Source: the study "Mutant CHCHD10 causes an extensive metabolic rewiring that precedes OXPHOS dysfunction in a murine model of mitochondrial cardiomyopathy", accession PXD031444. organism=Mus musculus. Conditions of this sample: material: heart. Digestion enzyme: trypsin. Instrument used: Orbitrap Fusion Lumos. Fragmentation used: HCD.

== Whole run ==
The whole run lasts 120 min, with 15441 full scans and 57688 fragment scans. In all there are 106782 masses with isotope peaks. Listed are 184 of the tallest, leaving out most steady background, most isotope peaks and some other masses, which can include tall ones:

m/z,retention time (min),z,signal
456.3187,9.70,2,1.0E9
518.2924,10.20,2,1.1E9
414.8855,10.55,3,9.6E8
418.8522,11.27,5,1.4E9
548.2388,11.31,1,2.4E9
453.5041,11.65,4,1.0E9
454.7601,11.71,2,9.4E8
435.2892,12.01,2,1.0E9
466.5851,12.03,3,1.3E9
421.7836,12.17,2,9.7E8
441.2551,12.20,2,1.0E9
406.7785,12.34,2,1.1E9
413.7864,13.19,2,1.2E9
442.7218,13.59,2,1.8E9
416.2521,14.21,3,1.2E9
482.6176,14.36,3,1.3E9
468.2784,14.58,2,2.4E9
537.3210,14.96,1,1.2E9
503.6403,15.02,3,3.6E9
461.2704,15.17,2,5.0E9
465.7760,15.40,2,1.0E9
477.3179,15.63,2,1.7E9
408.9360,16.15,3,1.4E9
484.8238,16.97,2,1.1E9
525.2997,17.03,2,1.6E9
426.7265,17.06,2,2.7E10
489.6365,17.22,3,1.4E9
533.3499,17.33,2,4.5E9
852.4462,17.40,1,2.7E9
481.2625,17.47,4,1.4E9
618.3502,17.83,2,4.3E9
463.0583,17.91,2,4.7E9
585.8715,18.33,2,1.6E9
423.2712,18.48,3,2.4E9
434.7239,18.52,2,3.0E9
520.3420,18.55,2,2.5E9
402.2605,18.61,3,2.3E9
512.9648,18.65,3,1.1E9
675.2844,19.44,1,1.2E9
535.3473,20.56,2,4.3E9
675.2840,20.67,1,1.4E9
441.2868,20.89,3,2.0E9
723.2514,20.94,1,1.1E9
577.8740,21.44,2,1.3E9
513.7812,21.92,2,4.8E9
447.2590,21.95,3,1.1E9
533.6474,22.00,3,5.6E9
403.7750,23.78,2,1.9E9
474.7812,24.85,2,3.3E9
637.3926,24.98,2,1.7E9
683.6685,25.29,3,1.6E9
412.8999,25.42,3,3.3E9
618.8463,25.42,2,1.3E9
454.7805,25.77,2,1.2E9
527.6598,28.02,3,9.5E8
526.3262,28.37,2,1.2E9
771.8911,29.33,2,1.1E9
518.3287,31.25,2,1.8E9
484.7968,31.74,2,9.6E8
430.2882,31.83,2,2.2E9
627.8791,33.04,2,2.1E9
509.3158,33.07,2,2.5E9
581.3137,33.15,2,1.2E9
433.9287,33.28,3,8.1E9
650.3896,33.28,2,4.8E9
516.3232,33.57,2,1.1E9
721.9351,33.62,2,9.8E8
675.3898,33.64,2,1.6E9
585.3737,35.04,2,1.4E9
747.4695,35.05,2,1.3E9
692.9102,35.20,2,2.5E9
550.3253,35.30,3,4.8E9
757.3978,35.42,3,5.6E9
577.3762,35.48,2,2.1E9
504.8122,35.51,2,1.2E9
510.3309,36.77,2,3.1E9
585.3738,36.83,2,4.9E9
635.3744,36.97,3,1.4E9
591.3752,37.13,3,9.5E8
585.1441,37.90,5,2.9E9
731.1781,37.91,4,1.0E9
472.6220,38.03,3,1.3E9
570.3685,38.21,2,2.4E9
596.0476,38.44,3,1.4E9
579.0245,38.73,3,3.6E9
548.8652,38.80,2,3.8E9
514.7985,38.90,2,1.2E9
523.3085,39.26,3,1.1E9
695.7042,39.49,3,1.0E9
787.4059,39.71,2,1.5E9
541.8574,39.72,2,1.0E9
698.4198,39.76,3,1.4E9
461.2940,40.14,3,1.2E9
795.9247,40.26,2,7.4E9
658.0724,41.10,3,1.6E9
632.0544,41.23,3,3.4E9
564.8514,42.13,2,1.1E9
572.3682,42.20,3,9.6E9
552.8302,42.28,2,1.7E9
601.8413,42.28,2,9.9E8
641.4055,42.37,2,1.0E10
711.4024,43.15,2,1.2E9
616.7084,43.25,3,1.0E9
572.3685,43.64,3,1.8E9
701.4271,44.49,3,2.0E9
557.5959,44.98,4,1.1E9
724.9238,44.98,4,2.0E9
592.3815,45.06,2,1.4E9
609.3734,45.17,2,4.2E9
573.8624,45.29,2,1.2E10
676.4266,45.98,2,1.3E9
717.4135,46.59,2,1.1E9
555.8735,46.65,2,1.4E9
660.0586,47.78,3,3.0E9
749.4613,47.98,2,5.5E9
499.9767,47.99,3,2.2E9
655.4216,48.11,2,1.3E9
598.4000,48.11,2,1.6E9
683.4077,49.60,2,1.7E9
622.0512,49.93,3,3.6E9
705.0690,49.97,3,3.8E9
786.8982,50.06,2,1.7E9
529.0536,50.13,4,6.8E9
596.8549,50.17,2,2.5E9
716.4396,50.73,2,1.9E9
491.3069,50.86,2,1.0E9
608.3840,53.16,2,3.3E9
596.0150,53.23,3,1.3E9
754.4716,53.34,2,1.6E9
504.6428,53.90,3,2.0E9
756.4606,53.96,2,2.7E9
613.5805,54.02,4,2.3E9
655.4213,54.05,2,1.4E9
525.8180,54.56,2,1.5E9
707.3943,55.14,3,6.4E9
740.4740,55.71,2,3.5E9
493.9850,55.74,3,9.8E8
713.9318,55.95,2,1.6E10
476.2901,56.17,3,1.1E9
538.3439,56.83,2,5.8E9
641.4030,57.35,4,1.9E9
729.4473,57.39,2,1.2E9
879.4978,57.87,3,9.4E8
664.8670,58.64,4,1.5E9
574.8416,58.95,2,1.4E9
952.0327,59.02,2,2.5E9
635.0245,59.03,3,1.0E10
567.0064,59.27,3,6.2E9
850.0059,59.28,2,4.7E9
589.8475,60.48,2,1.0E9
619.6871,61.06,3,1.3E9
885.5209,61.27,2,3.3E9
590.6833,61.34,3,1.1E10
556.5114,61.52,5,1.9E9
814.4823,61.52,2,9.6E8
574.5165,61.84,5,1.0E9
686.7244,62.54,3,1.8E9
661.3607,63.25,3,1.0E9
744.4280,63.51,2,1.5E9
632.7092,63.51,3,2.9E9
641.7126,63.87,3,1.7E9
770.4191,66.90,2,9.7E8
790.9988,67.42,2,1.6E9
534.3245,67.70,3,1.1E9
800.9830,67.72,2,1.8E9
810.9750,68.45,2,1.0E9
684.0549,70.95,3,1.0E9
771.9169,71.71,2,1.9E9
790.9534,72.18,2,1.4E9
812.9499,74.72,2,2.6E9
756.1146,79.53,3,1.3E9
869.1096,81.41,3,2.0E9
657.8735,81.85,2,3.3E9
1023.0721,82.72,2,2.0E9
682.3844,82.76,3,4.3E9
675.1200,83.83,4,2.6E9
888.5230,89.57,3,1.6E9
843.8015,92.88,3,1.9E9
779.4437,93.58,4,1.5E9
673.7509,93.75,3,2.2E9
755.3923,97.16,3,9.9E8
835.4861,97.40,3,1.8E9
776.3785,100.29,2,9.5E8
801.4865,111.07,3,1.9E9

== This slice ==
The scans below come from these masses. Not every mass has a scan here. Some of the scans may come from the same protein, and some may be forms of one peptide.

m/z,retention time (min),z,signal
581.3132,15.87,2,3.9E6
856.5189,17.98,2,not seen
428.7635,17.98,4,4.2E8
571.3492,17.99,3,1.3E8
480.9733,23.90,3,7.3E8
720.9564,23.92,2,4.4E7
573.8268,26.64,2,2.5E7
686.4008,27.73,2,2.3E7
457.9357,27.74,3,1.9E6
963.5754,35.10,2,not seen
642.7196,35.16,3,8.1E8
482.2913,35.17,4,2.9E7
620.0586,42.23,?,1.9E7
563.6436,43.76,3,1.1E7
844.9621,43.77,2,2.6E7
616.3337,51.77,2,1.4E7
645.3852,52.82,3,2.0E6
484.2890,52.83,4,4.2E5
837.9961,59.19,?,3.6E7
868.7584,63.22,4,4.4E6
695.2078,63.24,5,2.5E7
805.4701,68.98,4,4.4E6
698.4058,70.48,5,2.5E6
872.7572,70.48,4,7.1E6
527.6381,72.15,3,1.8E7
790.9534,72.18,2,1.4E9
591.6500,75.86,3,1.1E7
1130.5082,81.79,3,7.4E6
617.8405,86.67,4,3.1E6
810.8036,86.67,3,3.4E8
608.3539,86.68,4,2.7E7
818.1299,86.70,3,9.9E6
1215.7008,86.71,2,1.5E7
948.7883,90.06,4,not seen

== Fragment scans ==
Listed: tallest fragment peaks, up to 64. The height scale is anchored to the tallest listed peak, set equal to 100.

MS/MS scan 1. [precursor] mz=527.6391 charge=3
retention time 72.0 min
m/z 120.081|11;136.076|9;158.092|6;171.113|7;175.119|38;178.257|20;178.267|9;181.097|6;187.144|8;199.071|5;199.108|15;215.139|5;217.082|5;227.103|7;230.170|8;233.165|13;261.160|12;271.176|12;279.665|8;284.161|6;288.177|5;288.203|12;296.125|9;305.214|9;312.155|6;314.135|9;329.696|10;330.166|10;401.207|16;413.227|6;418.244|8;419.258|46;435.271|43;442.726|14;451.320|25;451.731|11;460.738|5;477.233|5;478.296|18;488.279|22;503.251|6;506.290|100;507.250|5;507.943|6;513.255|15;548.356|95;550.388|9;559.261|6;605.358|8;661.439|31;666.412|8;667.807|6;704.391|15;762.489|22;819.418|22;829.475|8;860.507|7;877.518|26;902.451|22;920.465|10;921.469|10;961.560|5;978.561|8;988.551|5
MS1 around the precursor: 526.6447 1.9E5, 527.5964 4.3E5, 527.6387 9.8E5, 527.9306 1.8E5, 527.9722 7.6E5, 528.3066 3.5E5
Assigned peaks: {"immonium F": 120.081, "y1-NH3": 158.092, "PT-CO internal": 171.113, "y1": 175.119, "PT-H2O internal": 181.097, "TI-CO internal": 187.144, "TD-H2O internal": 199.071, "PT internal": 199.108, "TI internal": 215.139, "TD internal": 217.082, "LF-CO internal": 233.165, "LF internal": 261.160, "y2-NH3": 271.176, "y2": 288.203, "PTD-H2O internal": 296.125, "tag ion": 305.214, "DTI-H2O internal": 312.155, "PTD internal": 314.135, "DTI internal": 330.166, "y3-NH3": 418.244, "b1": 419.258, "y3": 435.271, "a2": 478.296, "b2-H2O": 488.279, "b2": 506.290, "y4": 548.356, "y5": 661.439, "b4": 704.391, "y6": 762.489, "b5": 819.418, "y7": 877.518, "b6-H2O": 902.451, "b6": 920.465, "b6 iso1": 921.469, "y8": 978.561}
Top hit: [+304.2071]-NSPTDTILFIR (confidence 99%)
Protein: Myosin-binding protein C, cardiac-type (Mybpc3, O70468)

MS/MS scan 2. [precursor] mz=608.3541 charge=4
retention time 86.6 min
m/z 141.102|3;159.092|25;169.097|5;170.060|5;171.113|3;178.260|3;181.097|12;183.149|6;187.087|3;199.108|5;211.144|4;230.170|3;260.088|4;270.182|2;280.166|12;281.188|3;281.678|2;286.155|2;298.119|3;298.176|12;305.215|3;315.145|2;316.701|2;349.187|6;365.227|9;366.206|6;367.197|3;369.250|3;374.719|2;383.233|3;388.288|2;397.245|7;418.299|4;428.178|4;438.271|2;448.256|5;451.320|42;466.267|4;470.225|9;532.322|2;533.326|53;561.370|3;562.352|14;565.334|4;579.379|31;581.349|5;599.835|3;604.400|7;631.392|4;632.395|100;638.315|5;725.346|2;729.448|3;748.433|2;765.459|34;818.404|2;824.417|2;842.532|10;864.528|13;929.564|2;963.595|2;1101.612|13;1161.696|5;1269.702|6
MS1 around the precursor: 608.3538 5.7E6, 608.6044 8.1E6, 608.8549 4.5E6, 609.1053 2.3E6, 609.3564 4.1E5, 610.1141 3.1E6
Assigned peaks: {"PA-CO internal": 141.102, "immonium W": 159.092, "PA internal": 169.097, "PT-CO internal": 171.113, "PT-H2O internal": 181.097, "PI-CO internal": 183.149, "PT internal": 199.108, "PI internal": 211.144, "SGD internal": 260.088, "PIS-H2O internal": 280.166, "y2-NH3(2+)": 281.678, "VW internal": 286.155, "PIS internal": 298.176, "tag ion": 305.215, "WQ internal": 315.145, "PAPT internal": 367.197, "y3-NH3(2+)": 374.719, "y3(2+)": 383.233, "VPIS internal": 397.245, "b1": 418.299, "y1": 451.320, "PAPTV internal": 466.267, "PISGD internal": 470.225, "b2": 533.326, "y2-H2O": 561.370, "y2-NH3": 562.352, "PAPTVV internal": 565.334, "y2": 579.379, "y7(2+)": 581.349, "a3": 604.400, "b3": 632.395, "b4": 729.448, "y3-NH3": 748.433, "y3": 765.459, "b5": 842.532, "y4": 864.528, "b6": 929.564, "y5": 963.595, "b8": 1101.612, "y7": 1161.696, "b10": 1269.702}
Top hit: [+304.2071]-LDVPISGDPAPTVVWQK[+304.2071] (confidence 99%)
Protein: Myosin-binding protein C, cardiac-type (Mybpc3, O70468)

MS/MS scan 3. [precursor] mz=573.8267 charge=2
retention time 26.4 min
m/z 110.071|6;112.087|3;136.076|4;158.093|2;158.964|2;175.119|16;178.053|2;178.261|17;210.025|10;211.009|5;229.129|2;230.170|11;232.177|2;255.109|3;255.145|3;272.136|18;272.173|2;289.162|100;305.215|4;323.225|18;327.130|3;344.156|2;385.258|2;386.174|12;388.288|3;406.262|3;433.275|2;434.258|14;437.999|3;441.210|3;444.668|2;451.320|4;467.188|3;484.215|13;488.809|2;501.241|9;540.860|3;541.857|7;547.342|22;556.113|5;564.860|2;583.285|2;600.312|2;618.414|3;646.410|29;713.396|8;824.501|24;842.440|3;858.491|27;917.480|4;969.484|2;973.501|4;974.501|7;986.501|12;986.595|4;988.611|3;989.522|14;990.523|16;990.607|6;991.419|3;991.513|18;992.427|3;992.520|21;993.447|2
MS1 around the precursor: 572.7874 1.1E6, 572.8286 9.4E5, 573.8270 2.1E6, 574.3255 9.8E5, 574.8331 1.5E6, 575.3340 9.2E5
Assigned peaks: {"immonium R-NH3": 112.087, "y1-NH3": 158.093, "y1": 175.119, "y2-NH3": 272.136, "y2": 289.162, "tag ion": 305.215, "PDN internal": 327.130, "a1": 406.262, "b1": 434.258, "y4-NH3": 484.215, "y4": 501.241, "b2": 547.342, "y5-NH3": 583.285, "y5": 600.312, "a3": 618.414, "b3": 646.410, "y6": 713.396, "b5": 858.491}
Top hit: [+304.2071]-ELVPDNR (confidence 99%)
Protein: Myosin-binding protein C, cardiac-type (Mybpc3, O70468)

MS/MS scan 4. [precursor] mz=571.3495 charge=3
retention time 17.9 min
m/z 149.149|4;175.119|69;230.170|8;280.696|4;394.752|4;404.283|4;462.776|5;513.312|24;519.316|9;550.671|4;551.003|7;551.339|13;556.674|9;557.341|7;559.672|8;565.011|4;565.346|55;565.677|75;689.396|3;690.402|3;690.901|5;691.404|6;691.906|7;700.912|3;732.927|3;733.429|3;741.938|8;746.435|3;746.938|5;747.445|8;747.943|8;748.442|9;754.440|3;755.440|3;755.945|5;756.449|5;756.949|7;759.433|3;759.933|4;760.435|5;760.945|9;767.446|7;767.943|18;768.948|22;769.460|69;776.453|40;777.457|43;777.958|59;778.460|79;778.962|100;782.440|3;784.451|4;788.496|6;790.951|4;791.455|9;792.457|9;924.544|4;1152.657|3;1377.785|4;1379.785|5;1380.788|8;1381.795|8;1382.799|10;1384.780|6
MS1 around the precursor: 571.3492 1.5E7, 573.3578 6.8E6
Assigned peaks: {"y1": 175.119, "b2(2+)": 280.696, "b4(2+)": 394.752, "b1": 404.283, "y5(2+)": 462.776, "parent-H2O(3+)": 565.346, "parent-NH3(3+)": 565.677, "b8-NH3(2+)": 760.945, "b8(2+)": 769.460, "b4": 788.496, "y5": 924.544, "y7": 1152.657}
Top hit: [+304.2071]-VRVETTK[+304.2071]DR (confidence 95%)
Protein: Myosin-binding protein C, cardiac-type (Mybpc3, O70468)

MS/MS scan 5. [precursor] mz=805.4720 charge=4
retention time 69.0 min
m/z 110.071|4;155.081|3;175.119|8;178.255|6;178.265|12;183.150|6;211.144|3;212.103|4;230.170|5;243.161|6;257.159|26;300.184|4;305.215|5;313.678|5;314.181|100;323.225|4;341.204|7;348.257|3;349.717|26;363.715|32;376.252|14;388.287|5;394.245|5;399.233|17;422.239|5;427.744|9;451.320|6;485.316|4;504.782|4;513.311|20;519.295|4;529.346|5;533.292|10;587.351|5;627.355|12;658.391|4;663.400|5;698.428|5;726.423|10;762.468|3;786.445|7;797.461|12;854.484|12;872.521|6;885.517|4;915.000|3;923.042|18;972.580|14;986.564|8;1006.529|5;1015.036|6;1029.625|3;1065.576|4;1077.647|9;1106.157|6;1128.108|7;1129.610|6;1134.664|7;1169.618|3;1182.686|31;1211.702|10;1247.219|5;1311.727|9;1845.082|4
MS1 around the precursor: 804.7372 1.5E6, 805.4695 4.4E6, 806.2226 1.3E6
Assigned peaks: {"immonium H": 110.071, "GP internal": 155.081, "y1": 175.119, "PI-CO internal": 183.150, "PI internal": 211.144, "GPG internal": 212.103, "b2(2+)": 257.159, "tag ion": 305.215, "b3(2+)": 314.181, "a1": 348.257, "b4(2+)": 363.715, "b1": 376.252, "b5(2+)": 399.233, "PGGPI internal": 422.239, "b6(2+)": 427.744, "a2": 485.316, "b8(2+)": 504.782, "b2": 513.311, "y4": 529.346, "b9(2+)": 533.292, "b3": 627.355, "y5": 658.391, "TK[+304.2071]E internal": 663.400, "a4": 698.428, "b4": 726.423, "VTK[+304.2071]E internal": 762.468, "y6": 786.445, "b5": 797.461, "b6": 854.484, "y12(2+)": 872.521, "y7": 885.517, "y13(2+)": 923.042, "y14(2+)": 972.580, "y8": 986.564, "b9": 1065.576, "y16(2+)": 1077.647, "y17(2+)": 1106.157, "y18(2+)": 1134.664, "y10": 1182.686, "y20(2+)": 1211.702, "y21(2+)": 1247.219, "y11": 1311.727, "y13": 1845.082}
Top hit: [+304.2071]-AHNVAGPGGPIVTK[+304.2071]EPVTVQEILQR (confidence 99%)
Protein: Myosin-binding protein C, cardiac-type (Mybpc3, O70468)

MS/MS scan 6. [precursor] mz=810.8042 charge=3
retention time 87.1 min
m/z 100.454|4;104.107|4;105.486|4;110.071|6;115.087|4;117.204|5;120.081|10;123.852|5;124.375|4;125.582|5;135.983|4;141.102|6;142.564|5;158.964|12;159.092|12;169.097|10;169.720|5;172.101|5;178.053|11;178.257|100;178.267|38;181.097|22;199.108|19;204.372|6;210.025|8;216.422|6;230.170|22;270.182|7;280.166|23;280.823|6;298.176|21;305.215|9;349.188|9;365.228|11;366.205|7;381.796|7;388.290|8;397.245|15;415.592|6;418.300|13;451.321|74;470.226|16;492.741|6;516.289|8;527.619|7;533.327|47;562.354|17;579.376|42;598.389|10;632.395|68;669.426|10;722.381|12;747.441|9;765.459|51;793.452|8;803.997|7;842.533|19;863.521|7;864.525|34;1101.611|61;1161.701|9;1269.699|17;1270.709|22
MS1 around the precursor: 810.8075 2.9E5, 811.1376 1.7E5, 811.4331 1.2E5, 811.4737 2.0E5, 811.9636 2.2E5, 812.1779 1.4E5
The same neutral mass as scan 2, in a different charge state. Shared peaks include that scan's b5, b8, b10, y1, y2, y3, y4 and y7.
Assigned peaks: {"PA-CO internal": 141.102, "immonium W": 159.092, "PA internal": 169.097, "PT-H2O internal": 181.097, "PT internal": 199.108, "PIS-H2O internal": 280.166, "PIS internal": 298.176, "tag ion": 305.215, "VPIS internal": 397.245, "b1": 418.300, "y1": 451.321, "PISGD internal": 470.226, "b2": 533.327, "y2-NH3": 562.354, "y2": 579.376, "b3": 632.395, "y3": 765.459, "b5": 842.533, "y4": 864.525, "b8": 1101.611, "y7": 1161.701, "b10": 1269.699, "b10 iso1": 1270.709}
Top hit: [+304.2071]-LDVPISGDPAPTVVWQK[+304.2071] (confidence 99%)
Protein: Myosin-binding protein C, cardiac-type (Mybpc3, O70468)

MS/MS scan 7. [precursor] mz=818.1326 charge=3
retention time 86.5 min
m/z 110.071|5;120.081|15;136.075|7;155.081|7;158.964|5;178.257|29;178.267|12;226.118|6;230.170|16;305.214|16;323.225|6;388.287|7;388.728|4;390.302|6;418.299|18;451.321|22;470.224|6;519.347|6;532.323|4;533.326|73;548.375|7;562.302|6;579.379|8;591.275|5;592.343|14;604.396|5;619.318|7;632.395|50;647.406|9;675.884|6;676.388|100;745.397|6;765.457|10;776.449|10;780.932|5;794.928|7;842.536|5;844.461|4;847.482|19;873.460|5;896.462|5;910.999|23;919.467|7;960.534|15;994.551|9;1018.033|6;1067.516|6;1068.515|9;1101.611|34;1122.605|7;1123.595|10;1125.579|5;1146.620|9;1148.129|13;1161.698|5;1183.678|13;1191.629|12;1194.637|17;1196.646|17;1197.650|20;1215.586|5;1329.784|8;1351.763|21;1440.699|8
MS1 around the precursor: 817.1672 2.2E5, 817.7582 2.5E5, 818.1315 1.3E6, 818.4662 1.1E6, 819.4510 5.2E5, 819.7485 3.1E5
Assigned peaks: no ion series assigned
Top hit: no reliable match

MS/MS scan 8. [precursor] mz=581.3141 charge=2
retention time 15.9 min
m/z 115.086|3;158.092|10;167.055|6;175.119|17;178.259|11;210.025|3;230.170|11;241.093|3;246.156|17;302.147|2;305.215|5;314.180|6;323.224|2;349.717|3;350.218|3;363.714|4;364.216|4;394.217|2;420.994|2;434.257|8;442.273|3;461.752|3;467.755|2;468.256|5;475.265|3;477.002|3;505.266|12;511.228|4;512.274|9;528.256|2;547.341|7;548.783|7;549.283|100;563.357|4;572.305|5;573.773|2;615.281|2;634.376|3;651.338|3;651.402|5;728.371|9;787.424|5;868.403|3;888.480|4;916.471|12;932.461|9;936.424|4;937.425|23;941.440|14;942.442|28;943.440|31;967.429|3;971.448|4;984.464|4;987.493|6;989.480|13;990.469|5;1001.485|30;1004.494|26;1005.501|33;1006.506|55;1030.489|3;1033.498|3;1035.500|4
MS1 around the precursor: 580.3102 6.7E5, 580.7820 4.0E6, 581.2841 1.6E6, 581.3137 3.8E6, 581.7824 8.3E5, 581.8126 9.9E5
Assigned peaks: {"y1-NH3": 158.092, "y1": 175.119, "y2": 246.156, "tag ion": 305.215, "b4(2+)": 394.217, "b1": 434.257, "y4-NH3": 511.228, "y4": 528.256, "b2": 547.341, "parent-H2O(2+)": 572.305, "y5": 615.281, "b3": 634.376, "y6": 728.371, "b4": 787.424, "a5": 888.480, "b5": 916.471}
Top hit: [+304.2071]-ELSH[+15.9949]EAR (confidence 90%)
Protein: Myosin-binding protein C, cardiac-type (Mybpc3, O70468)

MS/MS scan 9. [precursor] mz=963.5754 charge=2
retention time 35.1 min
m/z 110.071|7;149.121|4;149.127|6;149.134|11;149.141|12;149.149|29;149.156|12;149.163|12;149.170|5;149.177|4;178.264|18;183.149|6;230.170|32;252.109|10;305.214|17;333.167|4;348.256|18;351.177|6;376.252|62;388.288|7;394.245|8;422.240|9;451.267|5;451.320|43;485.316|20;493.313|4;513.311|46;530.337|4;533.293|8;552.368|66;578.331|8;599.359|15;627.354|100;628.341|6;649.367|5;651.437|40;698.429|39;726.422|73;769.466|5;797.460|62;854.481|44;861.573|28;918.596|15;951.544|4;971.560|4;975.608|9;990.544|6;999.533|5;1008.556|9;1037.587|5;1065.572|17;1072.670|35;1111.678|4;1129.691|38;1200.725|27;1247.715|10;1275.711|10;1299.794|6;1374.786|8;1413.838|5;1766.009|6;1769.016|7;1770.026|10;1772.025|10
Compared with scan 5, the neutral mass is about 1292.72 Da lighter. Shared peaks include scan 5's b1, b2, b3, b4, b5, b6, b9 and b9(2+). Shifted by that mass: that scan's y13 to 552.368 (y2 here).
Assigned peaks: {"immonium H": 110.071, "HN internal": 252.109, "tag ion": 305.214, "a1": 348.256, "HNV internal": 351.177, "b1": 376.252, "PGGPI internal": 422.240, "y1": 451.320, "a2": 485.316, "b2": 513.311, "b9(2+)": 533.293, "y2": 552.368, "a3": 599.359, "b3": 627.354, "y3": 651.437, "a4": 698.429, "b4": 726.422, "a5": 769.466, "b5": 797.460, "b6": 854.481, "y5": 861.573, "y6": 918.596, "y7": 975.608, "b8-H2O": 990.544, "b8": 1008.556, "a9": 1037.587, "b9": 1065.572, "y8": 1072.670, "y9-H2O": 1111.678, "y9": 1129.691, "y10": 1200.725, "a11": 1247.715, "b11": 1275.711, "y11": 1299.794, "b12": 1374.786, "y12": 1413.838}
Top hit: [+304.2071]-AHNVAGPGGPIVTK[+304.2071] (confidence 99%)
Protein: Myosin-binding protein C, cardiac-type (Mybpc3, O70468)

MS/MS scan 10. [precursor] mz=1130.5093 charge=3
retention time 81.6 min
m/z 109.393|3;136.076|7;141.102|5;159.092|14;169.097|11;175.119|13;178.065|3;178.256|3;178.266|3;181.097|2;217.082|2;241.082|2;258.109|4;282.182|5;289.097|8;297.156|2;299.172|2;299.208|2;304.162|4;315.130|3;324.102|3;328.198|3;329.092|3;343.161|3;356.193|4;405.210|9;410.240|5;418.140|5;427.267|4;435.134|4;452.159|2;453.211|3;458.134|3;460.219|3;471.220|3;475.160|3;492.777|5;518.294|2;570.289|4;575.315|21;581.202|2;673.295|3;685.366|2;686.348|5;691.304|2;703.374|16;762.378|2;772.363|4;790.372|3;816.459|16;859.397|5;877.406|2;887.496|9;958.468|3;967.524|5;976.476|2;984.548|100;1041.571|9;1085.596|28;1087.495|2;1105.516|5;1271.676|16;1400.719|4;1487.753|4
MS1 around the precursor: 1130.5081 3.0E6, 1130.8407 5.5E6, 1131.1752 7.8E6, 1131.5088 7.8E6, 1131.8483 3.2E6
Assigned peaks: {"immonium Y": 136.076, "PA-CO internal": 141.102, "immonium W": 159.092, "PA internal": 169.097, "y1": 175.119, "SE internal": 217.082, "QE internal": 258.109, "PAL internal": 282.182, "C[+57.0215]Q internal": 289.097, "LQG internal": 299.172, "y2": 304.162, "QEG internal": 315.130, "YC[+57.0215] internal": 324.102, "GGLD internal": 343.161, "y3": 405.210, "PALQ internal": 410.240, "C[+57.0215]QE internal": 418.140, "YC[+57.0215]Q internal": 452.159, "C[+57.0215]QEG internal": 475.160, "y9(2+)": 492.777, "y4": 518.294, "b7": 570.289, "y5": 575.315, "EYC[+57.0215]Q internal": 581.202, "y6-H2O": 685.366, "y6-NH3": 686.348, "y6": 703.374, "a9": 762.378, "b9-H2O": 772.363, "b9": 790.372, "y7": 816.459, "b10-H2O": 859.397, "b10": 877.406, "y8": 887.496, "b11-H2O": 958.468, "y9-NH3": 967.524, "b11": 976.476, "y9": 984.548, "y10": 1085.596, "b12": 1105.516, "y11": 1271.676, "y12": 1400.719, "y13": 1487.753}
Top hit: VGAGGLDGYSVEYC[+57.0215]QEGC[+57.0215]SEWTPALQGLTER (confidence 99%)
Protein: Myosin-binding protein C, cardiac-type (Mybpc3, O70468)

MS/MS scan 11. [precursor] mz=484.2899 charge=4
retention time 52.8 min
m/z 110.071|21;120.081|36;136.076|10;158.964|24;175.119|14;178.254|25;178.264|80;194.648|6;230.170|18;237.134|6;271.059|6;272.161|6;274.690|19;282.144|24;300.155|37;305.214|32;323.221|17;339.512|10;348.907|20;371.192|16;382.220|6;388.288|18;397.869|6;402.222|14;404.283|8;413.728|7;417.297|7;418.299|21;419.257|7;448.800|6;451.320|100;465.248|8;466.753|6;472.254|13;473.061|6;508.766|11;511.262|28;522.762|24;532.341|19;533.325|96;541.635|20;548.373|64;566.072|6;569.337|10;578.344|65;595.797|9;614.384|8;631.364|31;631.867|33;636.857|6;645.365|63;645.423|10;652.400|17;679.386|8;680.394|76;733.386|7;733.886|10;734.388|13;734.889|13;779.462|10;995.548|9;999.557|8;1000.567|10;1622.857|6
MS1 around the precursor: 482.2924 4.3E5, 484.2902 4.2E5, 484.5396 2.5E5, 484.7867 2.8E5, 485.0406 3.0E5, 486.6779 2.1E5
Assigned peaks: {"immonium F": 120.081, "y2(2+)": 274.690, "tag ion": 305.214, "PRQ internal": 382.220, "b1": 418.299, "y1": 451.320, "PRQE internal": 511.262, "b2": 533.325, "y2": 548.373, "y7-H2O(2+)": 569.337, "y7(2+)": 578.344, "b8(2+)": 645.365, "y3": 645.423, "a3": 652.400, "b3": 680.394, "b4": 779.462}
Top hit: [+304.2071]-IDFVPRQEPPK[+304.2071] (confidence 99%)
Protein: Myosin-binding protein C, cardiac-type (Mybpc3, O70468)

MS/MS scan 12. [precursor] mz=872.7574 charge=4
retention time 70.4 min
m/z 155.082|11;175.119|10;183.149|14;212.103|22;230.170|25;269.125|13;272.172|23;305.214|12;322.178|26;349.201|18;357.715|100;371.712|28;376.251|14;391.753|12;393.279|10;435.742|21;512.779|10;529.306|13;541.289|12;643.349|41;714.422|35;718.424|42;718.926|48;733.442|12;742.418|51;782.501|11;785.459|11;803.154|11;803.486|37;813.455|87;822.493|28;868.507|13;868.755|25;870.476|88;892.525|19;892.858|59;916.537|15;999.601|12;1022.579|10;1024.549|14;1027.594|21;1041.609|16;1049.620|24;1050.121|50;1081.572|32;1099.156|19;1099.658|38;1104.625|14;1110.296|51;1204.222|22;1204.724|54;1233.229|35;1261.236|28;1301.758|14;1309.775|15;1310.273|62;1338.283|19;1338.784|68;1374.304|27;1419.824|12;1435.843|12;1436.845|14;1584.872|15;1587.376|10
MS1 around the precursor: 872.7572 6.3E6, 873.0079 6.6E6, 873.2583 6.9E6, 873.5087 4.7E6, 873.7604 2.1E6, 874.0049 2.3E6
Assigned peaks: {"GP internal": 155.082, "y1": 175.119, "GPG internal": 212.103, "GPGG internal": 269.125, "y2": 272.172, "tag ion": 305.214, "b3(2+)": 322.178, "b4(2+)": 371.712, "b1": 376.251, "y6(2+)": 391.753, "b6(2+)": 435.742, "b8(2+)": 512.779, "b2": 529.306, "b9(2+)": 541.289, "b3": 643.349, "a4": 714.422, "y12(2+)": 718.424, "y12(2+) iso1": 718.926, "b4": 742.418, "y6": 782.501, "a5": 785.459, "y18(3+)": 803.154, "b5": 813.455, "parent-NH3(4+)": 868.507, "parent-NH3(4+) iso1": 868.755, "b6": 870.476, "y22(3+)": 892.525, "y22(3+) iso1": 892.858, "y8-NH3": 1022.579, "b8": 1024.549, "y15(2+)": 1049.620, "y15(2+) iso1": 1050.121, "b9": 1081.572, "y16(2+)": 1099.156, "y16(2+) iso1": 1099.658, "y18(2+)": 1204.222, "y18(2+) iso1": 1204.724, "y20(2+)": 1261.236, "y21(2+)": 1309.775, "y22(2+)": 1338.283, "y11": 1338.784, "y12": 1435.843, "y12 iso1": 1436.845}
Top hit: [+304.2071]-AH[+15.9949]NVAGPGGPIVTK[+304.2071]EPVTVQEILQRPR (confidence 90%)
Protein: Myosin-binding protein C, cardiac-type (Mybpc3, O70468)

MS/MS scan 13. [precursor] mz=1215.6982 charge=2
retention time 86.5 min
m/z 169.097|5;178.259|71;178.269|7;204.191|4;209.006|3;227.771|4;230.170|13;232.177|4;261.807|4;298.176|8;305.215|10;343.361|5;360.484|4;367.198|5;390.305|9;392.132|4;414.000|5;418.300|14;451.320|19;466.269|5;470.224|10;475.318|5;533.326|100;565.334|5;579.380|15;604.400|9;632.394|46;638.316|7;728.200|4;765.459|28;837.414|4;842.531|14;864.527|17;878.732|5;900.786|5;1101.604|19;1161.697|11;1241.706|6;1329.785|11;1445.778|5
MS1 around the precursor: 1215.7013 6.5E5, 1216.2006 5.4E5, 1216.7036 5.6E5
Same neutral mass as scan 2, in a different charge state and at about the same time. The peaks in common include scan 2's b3, b5, b8, y1, y2, y3, y4 and y7.
Assigned peaks: {"PA internal": 169.097, "PIS internal": 298.176, "tag ion": 305.215, "PAPT internal": 367.198, "a1": 390.305, "b1": 418.300, "y1": 451.320, "PAPTV internal": 466.269, "PISGD internal": 470.224, "b2": 533.326, "PAPTVV internal": 565.334, "y2": 579.380, "a3": 604.400, "b3": 632.394, "y3": 765.459, "b5": 842.531, "y4": 864.527, "b8": 1101.604, "y7": 1161.697, "y9": 1329.785}
Top hit: [+304.2071]-LDVPISGDPAPTVVWQK[+304.2071] (confidence 99%)
Protein: Myosin-binding protein C, cardiac-type (Mybpc3, O70468)

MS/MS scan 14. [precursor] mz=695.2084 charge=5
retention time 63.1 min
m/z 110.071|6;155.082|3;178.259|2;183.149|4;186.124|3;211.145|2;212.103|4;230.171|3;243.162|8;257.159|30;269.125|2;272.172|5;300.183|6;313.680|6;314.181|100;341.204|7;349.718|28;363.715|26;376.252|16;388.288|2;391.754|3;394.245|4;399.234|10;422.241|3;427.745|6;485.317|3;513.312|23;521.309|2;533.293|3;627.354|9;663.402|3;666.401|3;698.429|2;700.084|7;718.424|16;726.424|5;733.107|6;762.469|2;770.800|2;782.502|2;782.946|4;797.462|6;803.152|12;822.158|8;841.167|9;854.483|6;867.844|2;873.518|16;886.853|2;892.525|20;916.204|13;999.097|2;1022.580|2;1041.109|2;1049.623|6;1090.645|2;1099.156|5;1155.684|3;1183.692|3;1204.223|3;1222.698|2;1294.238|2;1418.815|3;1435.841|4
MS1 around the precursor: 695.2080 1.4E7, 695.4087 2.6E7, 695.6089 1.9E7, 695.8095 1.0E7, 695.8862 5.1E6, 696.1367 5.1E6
Compared with scan 12, this peptide measures about 15.99 Da lighter. The peaks in common include that scan's y6(2+), y12, y12(2+), y15(2+), y16(2+), y18(2+), y18(3+) and y22(3+). Moved by the same mass, divided by the ion's charge: scan 12's b2 to 513.312, b3 to 627.354, b3(2+) to 314.181, b4 to 726.424, b4(2+) to 363.715.
Assigned peaks: {"immonium H": 110.071, "GP internal": 155.082, "PI-CO internal": 183.149, "PI internal": 211.145, "GPG internal": 212.103, "b2(2+)": 257.159, "GPGG internal": 269.125, "y2": 272.172, "b3(2+)": 314.181, "b4(2+)": 363.715, "b1": 376.252, "y6(2+)": 391.754, "b5(2+)": 399.234, "PGGPI internal": 422.241, "b6(2+)": 427.745, "a2": 485.317, "b2": 513.312, "PGGPIV internal": 521.309, "b9(2+)": 533.293, "b3": 627.354, "TK[+304.2071]E internal": 663.402, "y14(3+)": 666.401, "a4": 698.429, "y15(3+)": 700.084, "y12(2+)": 718.424, "b4": 726.424, "y16(3+)": 733.107, "VTK[+304.2071]E internal": 762.469, "y17(3+)": 770.800, "y6": 782.502, "y13(2+)": 782.946, "b5": 797.462, "y18(3+)": 803.152, "y19(3+)": 822.158, "y20(3+)": 841.167, "b6": 854.483, "y21(3+)": 873.518, "y22(3+)": 892.525, "y23(3+)": 916.204, "y14(2+)": 999.097, "y8-NH3": 1022.580, "y15-NH3(2+)": 1041.109, "y15(2+)": 1049.623, "y16-NH3(2+)": 1090.645, "y16(2+)": 1099.156, "y18(2+)": 1204.223, "y10-NH3": 1222.698, "y12-NH3": 1418.815, "y12": 1435.841}
Top hit: [+304.2071]-AHNVAGPGGPIVTK[+304.2071]EPVTVQEILQRPR (confidence 99%)
Protein: Myosin-binding protein C, cardiac-type (Mybpc3, O70468)

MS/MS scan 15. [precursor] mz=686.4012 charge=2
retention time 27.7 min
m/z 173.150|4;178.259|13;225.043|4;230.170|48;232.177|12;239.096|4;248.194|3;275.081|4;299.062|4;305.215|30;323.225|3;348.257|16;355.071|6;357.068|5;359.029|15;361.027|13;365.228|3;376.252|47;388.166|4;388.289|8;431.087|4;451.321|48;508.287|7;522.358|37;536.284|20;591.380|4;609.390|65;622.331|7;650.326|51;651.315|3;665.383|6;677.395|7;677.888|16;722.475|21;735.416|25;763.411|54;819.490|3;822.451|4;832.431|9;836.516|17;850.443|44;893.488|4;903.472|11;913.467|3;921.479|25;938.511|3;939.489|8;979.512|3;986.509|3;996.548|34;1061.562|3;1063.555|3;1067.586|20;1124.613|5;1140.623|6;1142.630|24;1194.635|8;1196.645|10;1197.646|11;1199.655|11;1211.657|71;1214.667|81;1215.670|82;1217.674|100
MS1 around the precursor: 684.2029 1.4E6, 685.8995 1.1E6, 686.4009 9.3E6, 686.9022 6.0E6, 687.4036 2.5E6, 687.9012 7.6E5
Assigned peaks: {"C[+57.0215]N internal": 275.081, "tag ion": 305.215, "a1": 348.257, "b1": 376.252, "C[+57.0215]NL internal": 388.166, "y1": 451.321, "a2": 508.287, "y2": 522.358, "b2": 536.284, "y3-H2O": 591.380, "y3": 609.390, "a3": 622.331, "b3": 650.326, "parent-H2O(2+)": 677.395, "parent-NH3(2+)": 677.888, "y4": 722.475, "a4": 735.416, "b4": 763.411, "y5-NH3": 819.490, "a5": 822.451, "b5-H2O": 832.431, "y5": 836.516, "b5": 850.443, "a6": 893.488, "b6-H2O": 903.472, "b6": 921.479, "y6": 996.548}
Top hit: [+304.2071]-AC[+57.0215]NLSAK[+304.2071] (confidence 99%)
Protein: Myosin-binding protein C, cardiac-type (Mybpc3, O70468)

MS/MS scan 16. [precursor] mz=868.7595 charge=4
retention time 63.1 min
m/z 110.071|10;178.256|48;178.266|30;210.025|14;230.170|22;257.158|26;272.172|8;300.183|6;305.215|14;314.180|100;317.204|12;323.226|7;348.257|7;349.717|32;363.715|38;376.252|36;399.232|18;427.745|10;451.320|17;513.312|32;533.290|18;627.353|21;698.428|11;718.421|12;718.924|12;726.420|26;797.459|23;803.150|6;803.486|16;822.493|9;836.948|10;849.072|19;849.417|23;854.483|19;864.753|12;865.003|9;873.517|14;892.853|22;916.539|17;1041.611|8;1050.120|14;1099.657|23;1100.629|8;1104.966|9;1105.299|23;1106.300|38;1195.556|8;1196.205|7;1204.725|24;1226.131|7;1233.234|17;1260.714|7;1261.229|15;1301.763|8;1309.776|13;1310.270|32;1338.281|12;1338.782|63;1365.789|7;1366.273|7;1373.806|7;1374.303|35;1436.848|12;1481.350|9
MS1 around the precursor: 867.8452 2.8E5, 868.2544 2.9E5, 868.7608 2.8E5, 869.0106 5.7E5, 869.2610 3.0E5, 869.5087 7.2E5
The same neutral mass as scan 14, in a different charge state and at about the same time. Shared peaks include that scan's b5(2+), b6, b6(2+), b9(2+), y2, y12(2+), y18(3+) and y21(3+).
Assigned peaks: {"immonium H": 110.071, "b2(2+)": 257.158, "y2": 272.172, "tag ion": 305.215, "b3(2+)": 314.180, "a1": 348.257, "b4(2+)": 363.715, "b1": 376.252, "b5(2+)": 399.232, "b6(2+)": 427.745, "b2": 513.312, "b9(2+)": 533.290, "b3": 627.353, "a4": 698.428, "y12(2+)": 718.421, "y12(2+) iso1": 718.924, "b4": 726.420, "b5": 797.459, "y18(3+)": 803.150, "y18(3+) iso1": 803.486, "b6": 854.483, "y21(3+)": 873.517, "y20(2+)": 1261.229, "y21(2+)": 1309.776, "y21(2+) iso1": 1310.270, "y22(2+)": 1338.281, "y11": 1338.782, "y23(2+)": 1373.806}
Top hit: [+304.2071]-AHNVAGPGGPIVTK[+304.2071]EPVTVQEILQRPR (confidence 90%)
Protein: Myosin-binding protein C, cardiac-type (Mybpc3, O70468)

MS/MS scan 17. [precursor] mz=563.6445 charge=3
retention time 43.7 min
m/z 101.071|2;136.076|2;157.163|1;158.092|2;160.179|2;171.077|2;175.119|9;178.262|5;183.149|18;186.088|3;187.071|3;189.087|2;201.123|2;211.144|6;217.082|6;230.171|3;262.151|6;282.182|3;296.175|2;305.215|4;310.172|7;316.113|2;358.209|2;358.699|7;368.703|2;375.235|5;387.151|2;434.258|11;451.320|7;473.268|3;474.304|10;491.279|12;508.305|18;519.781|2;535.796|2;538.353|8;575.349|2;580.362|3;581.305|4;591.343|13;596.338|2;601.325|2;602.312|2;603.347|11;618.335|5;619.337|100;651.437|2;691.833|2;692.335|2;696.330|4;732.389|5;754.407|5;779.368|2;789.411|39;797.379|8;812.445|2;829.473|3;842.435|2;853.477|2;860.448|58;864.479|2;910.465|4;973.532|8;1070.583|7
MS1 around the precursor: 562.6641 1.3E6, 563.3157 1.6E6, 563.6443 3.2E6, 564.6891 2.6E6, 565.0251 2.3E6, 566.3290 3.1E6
Assigned peaks: {"immonium Q": 101.071, "y1-NH3": 158.092, "y1": 175.119, "PL-CO internal": 183.149, "GQ internal": 186.088, "GE internal": 187.071, "SI internal": 201.123, "PL internal": 211.144, "PLA internal": 282.182, "tag ion": 305.215, "GEE internal": 316.113, "y3-NH3": 358.209, "y3": 375.235, "AGEE internal": 387.151, "b1": 434.258, "b2-H2O": 473.268, "y4": 474.304, "b2": 491.279, "y10(2+)": 535.796, "a3": 591.343, "b3-H2O": 601.325, "b3-NH3": 602.312, "y5": 603.347, "b3": 619.337, "y6": 732.389, "y7": 789.411, "b5-NH3": 812.445, "b5": 829.473, "y8-H2O": 842.435, "y8": 860.448, "y9": 973.532, "y10": 1070.583}
Top hit: [+304.2071]-EGQPLAGEEVSIR (confidence 99%)
Protein: Myosin-binding protein C, cardiac-type (Mybpc3, O70468)

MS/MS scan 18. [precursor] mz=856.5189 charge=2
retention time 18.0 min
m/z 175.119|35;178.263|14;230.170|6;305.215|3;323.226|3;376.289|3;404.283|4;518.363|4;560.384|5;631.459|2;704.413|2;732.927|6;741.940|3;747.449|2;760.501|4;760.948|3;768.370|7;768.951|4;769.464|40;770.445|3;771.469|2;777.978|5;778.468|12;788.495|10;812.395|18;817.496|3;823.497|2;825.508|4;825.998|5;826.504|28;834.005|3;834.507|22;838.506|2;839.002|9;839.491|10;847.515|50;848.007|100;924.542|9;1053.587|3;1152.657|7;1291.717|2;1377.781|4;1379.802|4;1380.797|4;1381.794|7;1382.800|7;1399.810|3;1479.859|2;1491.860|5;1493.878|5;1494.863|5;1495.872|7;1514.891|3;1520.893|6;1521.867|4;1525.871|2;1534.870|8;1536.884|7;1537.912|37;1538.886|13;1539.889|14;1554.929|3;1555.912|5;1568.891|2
The same neutral mass as scan 4, at another charge and at about the same time. Shared peaks include that scan's b1, b4, b8(2+), y1, y5 and y7.
Assigned peaks: {"y1": 175.119, "tag ion": 305.215, "a1": 376.289, "b1": 404.283, "b2": 560.384, "a3": 631.459, "a4": 760.501, "b8-NH3(2+)": 760.948, "b8(2+)": 769.464, "b4-NH3": 771.469, "b4": 788.495, "y4": 823.497, "parent-H2O(2+)": 847.515, "parent-NH3(2+)": 848.007, "y5": 924.542, "y6": 1053.587, "y7": 1152.657, "b8-NH3": 1520.893, "b8": 1537.912}
Top hit: [+304.2071]-VRVETTK[+304.2071]DR (confidence 99%)
Protein: Myosin-binding protein C, cardiac-type (Mybpc3, O70468)

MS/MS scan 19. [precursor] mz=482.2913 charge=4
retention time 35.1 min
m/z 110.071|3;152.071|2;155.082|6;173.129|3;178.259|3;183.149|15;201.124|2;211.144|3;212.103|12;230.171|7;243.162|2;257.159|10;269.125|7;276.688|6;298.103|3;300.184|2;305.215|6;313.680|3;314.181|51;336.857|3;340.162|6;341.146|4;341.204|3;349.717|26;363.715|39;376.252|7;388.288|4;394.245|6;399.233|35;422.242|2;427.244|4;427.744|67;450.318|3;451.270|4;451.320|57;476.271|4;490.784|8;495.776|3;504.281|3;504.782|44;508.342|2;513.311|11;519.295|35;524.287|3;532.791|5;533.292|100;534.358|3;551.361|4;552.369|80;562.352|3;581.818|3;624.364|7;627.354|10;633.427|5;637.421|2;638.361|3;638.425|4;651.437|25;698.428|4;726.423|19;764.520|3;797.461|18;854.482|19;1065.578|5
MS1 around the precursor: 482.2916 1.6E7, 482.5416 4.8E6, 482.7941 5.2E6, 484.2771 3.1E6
The same neutral mass as scan 9, in a different charge state and at about the same time. Recurring here: that scan's b4, b5, b6, b9, b9(2+), y1, y2 and y3.
Assigned peaks: {"immonium H": 110.071, "GP internal": 155.082, "VT-CO internal": 173.129, "PI-CO internal": 183.149, "VT internal": 201.124, "PI internal": 211.144, "GPG internal": 212.103, "b2(2+)": 257.159, "GPGG internal": 269.125, "y2(2+)": 276.688, "tag ion": 305.215, "b3(2+)": 314.181, "b4(2+)": 363.715, "b1": 376.252, "b5(2+)": 399.233, "PGGPI internal": 422.242, "b6(2+)": 427.744, "y1": 451.320, "b7(2+)": 476.271, "b8-H2O(2+)": 495.776, "b8(2+)": 504.782, "b2": 513.311, "b9-H2O(2+)": 524.287, "b9(2+)": 533.292, "y2-H2O": 534.358, "y2": 552.369, "b10(2+)": 581.818, "b3": 627.354, "y3-H2O": 633.427, "b11(2+)": 638.361, "y3": 651.437, "a4": 698.428, "b4": 726.423, "y4": 764.520, "b5": 797.461, "b6": 854.482, "b9": 1065.578}
Top hit: [+304.2071]-AHNVAGPGGPIVTK[+304.2071] (confidence 99%)
Protein: Myosin-binding protein C, cardiac-type (Mybpc3, O70468)

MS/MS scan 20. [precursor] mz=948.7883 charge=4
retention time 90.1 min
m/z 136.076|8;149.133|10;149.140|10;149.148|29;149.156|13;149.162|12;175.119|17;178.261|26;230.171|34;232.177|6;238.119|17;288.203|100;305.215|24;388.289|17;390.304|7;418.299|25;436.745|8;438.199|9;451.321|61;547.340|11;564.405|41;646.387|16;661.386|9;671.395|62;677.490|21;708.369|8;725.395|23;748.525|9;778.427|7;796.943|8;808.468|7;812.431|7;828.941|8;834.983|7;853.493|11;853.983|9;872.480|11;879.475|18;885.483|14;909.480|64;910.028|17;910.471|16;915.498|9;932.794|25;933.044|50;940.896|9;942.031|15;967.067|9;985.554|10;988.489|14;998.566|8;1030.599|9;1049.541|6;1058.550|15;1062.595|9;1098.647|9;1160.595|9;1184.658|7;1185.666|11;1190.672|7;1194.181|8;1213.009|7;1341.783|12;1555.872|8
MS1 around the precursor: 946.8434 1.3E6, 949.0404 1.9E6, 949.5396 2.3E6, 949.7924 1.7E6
Assigned peaks: {"y1": 175.119, "y2": 288.203, "tag ion": 305.215, "a1": 390.304, "b1": 418.299, "PPQD internal": 438.199, "b2": 547.340, "b3": 661.386, "y9(2+)": 671.395, "y6-NH3": 708.369, "y6": 725.395, "b8(2+)": 778.427, "y7": 812.431, "b9(2+)": 828.941, "y12(2+)": 834.983, "b10(2+)": 885.483, "y8": 909.480, "parent-CH4SO(4+)": 932.794, "parent-CH4SO(4+) iso1": 933.044, "b11(2+)": 942.031, "b6-CH4SO": 988.489, "b12(2+)": 998.566, "b13(2+)": 1062.595, "y9": 1341.783, "y11": 1555.872}
Top hit: [+304.2071]-IENM[+15.9949]EDK[+304.2071]ATLILQIVDK[+304.2071]PSPPQDIR (confidence 99%)
Protein: Myosin-binding protein C, cardiac-type (Mybpc3, O70468)

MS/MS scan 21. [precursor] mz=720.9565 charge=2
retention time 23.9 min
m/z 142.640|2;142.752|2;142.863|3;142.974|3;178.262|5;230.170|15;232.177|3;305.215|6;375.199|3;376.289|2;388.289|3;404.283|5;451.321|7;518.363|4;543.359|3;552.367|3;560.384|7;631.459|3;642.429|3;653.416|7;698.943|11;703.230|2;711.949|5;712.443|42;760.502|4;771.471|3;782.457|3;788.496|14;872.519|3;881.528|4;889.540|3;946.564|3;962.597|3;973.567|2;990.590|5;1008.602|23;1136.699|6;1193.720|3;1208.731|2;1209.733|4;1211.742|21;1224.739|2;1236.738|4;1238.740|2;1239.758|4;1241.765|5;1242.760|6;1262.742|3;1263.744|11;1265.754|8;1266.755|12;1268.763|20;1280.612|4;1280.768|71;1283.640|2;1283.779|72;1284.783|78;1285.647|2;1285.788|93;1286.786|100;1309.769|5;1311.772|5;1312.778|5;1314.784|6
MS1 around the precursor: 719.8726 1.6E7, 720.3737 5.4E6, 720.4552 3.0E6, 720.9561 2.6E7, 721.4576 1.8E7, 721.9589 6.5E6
Relative to scan 18, the neutral mass is about 271.12 Da lighter. Recurring here: that scan's b1, b2 and b4. Shifted by that mass: scan 18's y4 to 552.367 (y2 here), y5 to 653.416 (y3 here), y6 to 782.457 (y4 here), y7 to 881.528 (y5 here).
Assigned peaks: {"tag ion": 305.215, "a1": 376.289, "b1": 404.283, "y1": 451.321, "b2-NH3": 543.359, "y2": 552.367, "b2": 560.384, "a3": 631.459, "b3-NH3": 642.429, "y3": 653.416, "parent-H2O(2+)": 711.949, "parent-NH3(2+)": 712.443, "a4": 760.502, "b4-NH3": 771.471, "y4": 782.457, "b4": 788.496, "b5-NH3": 872.519, "y5": 881.528, "b5": 889.540, "a6": 962.597, "b6-NH3": 973.567, "b6": 990.590}
Top hit: [+304.2071]-VRVETTK[+304.2071] (confidence 99%)
Protein: Myosin-binding protein C, cardiac-type (Mybpc3, O70468)

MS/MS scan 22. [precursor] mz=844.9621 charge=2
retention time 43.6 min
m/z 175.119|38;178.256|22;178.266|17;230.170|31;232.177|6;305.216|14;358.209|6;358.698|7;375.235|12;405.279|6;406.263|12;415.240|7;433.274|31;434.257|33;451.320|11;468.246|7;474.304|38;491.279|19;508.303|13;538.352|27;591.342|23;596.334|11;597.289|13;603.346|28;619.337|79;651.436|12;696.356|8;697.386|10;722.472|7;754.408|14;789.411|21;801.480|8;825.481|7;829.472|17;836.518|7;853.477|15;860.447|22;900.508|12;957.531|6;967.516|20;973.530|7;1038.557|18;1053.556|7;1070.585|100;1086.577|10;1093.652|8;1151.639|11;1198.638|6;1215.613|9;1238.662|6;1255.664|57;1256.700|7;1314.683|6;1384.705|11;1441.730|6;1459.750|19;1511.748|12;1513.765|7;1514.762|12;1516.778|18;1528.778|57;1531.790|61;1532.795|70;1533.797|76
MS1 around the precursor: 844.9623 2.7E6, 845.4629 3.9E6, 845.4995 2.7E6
Same neutral mass as scan 17, in a different charge state and at about the same time. Recurring here: scan 17's y1, y3, y4, y5, y7, y8, y9 and y10.
Assigned peaks: {"y1": 175.119, "tag ion": 305.216, "y3-NH3": 358.209, "y3": 375.235, "a1": 406.263, "b1": 434.257, "PLAGE internal": 468.246, "y4": 474.304, "b2": 491.279, "a3": 591.342, "PLAGEE internal": 597.289, "y5": 603.346, "b3": 619.337, "y7": 789.411, "a5": 801.480, "b5": 829.472, "y8": 860.447, "b6": 900.508, "b7": 957.531, "y9": 973.530, "y10-NH3": 1053.556, "y10": 1070.585, "b8": 1086.577, "y11": 1198.638, "b9": 1215.613, "y12": 1255.664, "b10": 1314.683}
Top hit: [+304.2071]-EGQPLAGEEVSIR (confidence 99%)
Protein: Myosin-binding protein C, cardiac-type (Mybpc3, O70468)
Likely co-fragmented peptide: [+304.2071]-QYTGVNAISK[+304.2071]/2 at m/z 845.00, with y1 451.320, y2 538.352, b2 596.334, y3 651.436, b3 697.386, y4 722.472, b4 754.408, y5 836.518, b5 853.477, b6 967.516, b7 1038.557, y8 1093.652, b8 1151.639, b9 1238.662

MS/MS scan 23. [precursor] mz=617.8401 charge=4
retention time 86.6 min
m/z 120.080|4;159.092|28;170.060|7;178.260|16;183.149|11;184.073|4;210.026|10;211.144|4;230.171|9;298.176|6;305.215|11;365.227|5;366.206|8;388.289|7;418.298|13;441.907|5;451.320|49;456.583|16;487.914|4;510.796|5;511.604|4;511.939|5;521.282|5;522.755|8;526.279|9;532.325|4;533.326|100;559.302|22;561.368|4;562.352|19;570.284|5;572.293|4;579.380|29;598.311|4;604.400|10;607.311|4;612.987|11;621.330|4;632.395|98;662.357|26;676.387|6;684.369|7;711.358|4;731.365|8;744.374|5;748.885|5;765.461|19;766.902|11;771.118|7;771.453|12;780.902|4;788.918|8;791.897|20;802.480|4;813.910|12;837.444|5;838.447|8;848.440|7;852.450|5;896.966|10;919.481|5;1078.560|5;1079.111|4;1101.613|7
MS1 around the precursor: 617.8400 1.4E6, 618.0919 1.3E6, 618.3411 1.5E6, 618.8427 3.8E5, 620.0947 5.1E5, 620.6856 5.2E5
Assigned peaks: no ion series assigned
Top hit: no confident match

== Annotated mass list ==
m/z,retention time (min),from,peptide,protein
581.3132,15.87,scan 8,[+304.2071]-ELSH[+15.9949]EAR,Mybpc3
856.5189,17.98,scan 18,[+304.2071]-VRVETTK[+304.2071]DR,Mybpc3
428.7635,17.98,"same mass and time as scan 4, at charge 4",[+304.2071]-VRVETTK[+304.2071]DR,Mybpc3
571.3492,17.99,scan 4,[+304.2071]-VRVETTK[+304.2071]DR,Mybpc3
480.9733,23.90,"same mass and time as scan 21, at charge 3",[+304.2071]-VRVETTK[+304.2071],Mybpc3
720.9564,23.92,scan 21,[+304.2071]-VRVETTK[+304.2071],Mybpc3
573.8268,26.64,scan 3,[+304.2071]-ELVPDNR,Mybpc3
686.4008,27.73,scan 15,[+304.2071]-AC[+57.0215]NLSAK[+304.2071],Mybpc3
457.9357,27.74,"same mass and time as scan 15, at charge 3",[+304.2071]-AC[+57.0215]NLSAK[+304.2071],Mybpc3
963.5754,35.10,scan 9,[+304.2071]-AHNVAGPGGPIVTK[+304.2071],Mybpc3
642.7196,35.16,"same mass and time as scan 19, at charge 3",[+304.2071]-AHNVAGPGGPIVTK[+304.2071],Mybpc3
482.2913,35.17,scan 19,[+304.2071]-AHNVAGPGGPIVTK[+304.2071],Mybpc3
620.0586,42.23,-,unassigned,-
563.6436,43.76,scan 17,[+304.2071]-EGQPLAGEEVSIR,Mybpc3
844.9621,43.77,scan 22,[+304.2071]-EGQPLAGEEVSIR,Mybpc3
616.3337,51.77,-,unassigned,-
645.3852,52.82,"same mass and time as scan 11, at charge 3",[+304.2071]-IDFVPRQEPPK[+304.2071],Mybpc3
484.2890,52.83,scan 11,[+304.2071]-IDFVPRQEPPK[+304.2071],Mybpc3
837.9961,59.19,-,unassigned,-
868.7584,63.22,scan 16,[+304.2071]-AHNVAGPGGPIVTK[+304.2071]EPVTVQEILQRPR,Mybpc3
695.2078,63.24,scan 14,[+304.2071]-AHNVAGPGGPIVTK[+304.2071]EPVTVQEILQRPR,Mybpc3
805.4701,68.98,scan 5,[+304.2071]-AHNVAGPGGPIVTK[+304.2071]EPVTVQEILQR,Mybpc3
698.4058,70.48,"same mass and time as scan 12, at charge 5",[+304.2071]-AH[+15.9949]NVAGPGGPIVTK[+304.2071]EPVTVQEILQRPR,Mybpc3
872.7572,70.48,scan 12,[+304.2071]-AH[+15.9949]NVAGPGGPIVTK[+304.2071]EPVTVQEILQRPR,Mybpc3
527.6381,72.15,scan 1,[+304.2071]-NSPTDTILFIR,Mybpc3
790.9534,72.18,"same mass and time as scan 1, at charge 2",[+304.2071]-NSPTDTILFIR,Mybpc3
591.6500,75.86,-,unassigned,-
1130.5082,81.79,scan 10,VGAGGLDGYSVEYC[+57.0215]QEGC[+57.0215]SEWTPALQGLTER,Mybpc3
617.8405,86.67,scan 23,unassigned,-
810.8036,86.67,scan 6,[+304.2071]-LDVPISGDPAPTVVWQK[+304.2071],Mybpc3
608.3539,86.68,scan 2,[+304.2071]-LDVPISGDPAPTVVWQK[+304.2071],Mybpc3
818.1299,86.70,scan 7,unassigned,-
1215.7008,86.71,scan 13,[+304.2071]-LDVPISGDPAPTVVWQK[+304.2071],Mybpc3
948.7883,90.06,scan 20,[+304.2071]-IENM[+15.9949]EDK[+304.2071]ATLILQIVDK[+304.2071]PSPPQDIR,Mybpc3

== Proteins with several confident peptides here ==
- Scans 1, 2, 3, 4, 5, 6, 8, 9, 10, 11, 12, 13, 14, 15, 16, 17, 18, 19, 20, 21 and 22: 14 peptides of Myosin-binding protein C, cardiac-type (Mybpc3, O70468). These scans cover residues 579-585, 618-624, 632-642, 665-681, 721-729, 824-830, 892-922, 942-968, 1006-1029 and 1045-1069 of its 1270 residues.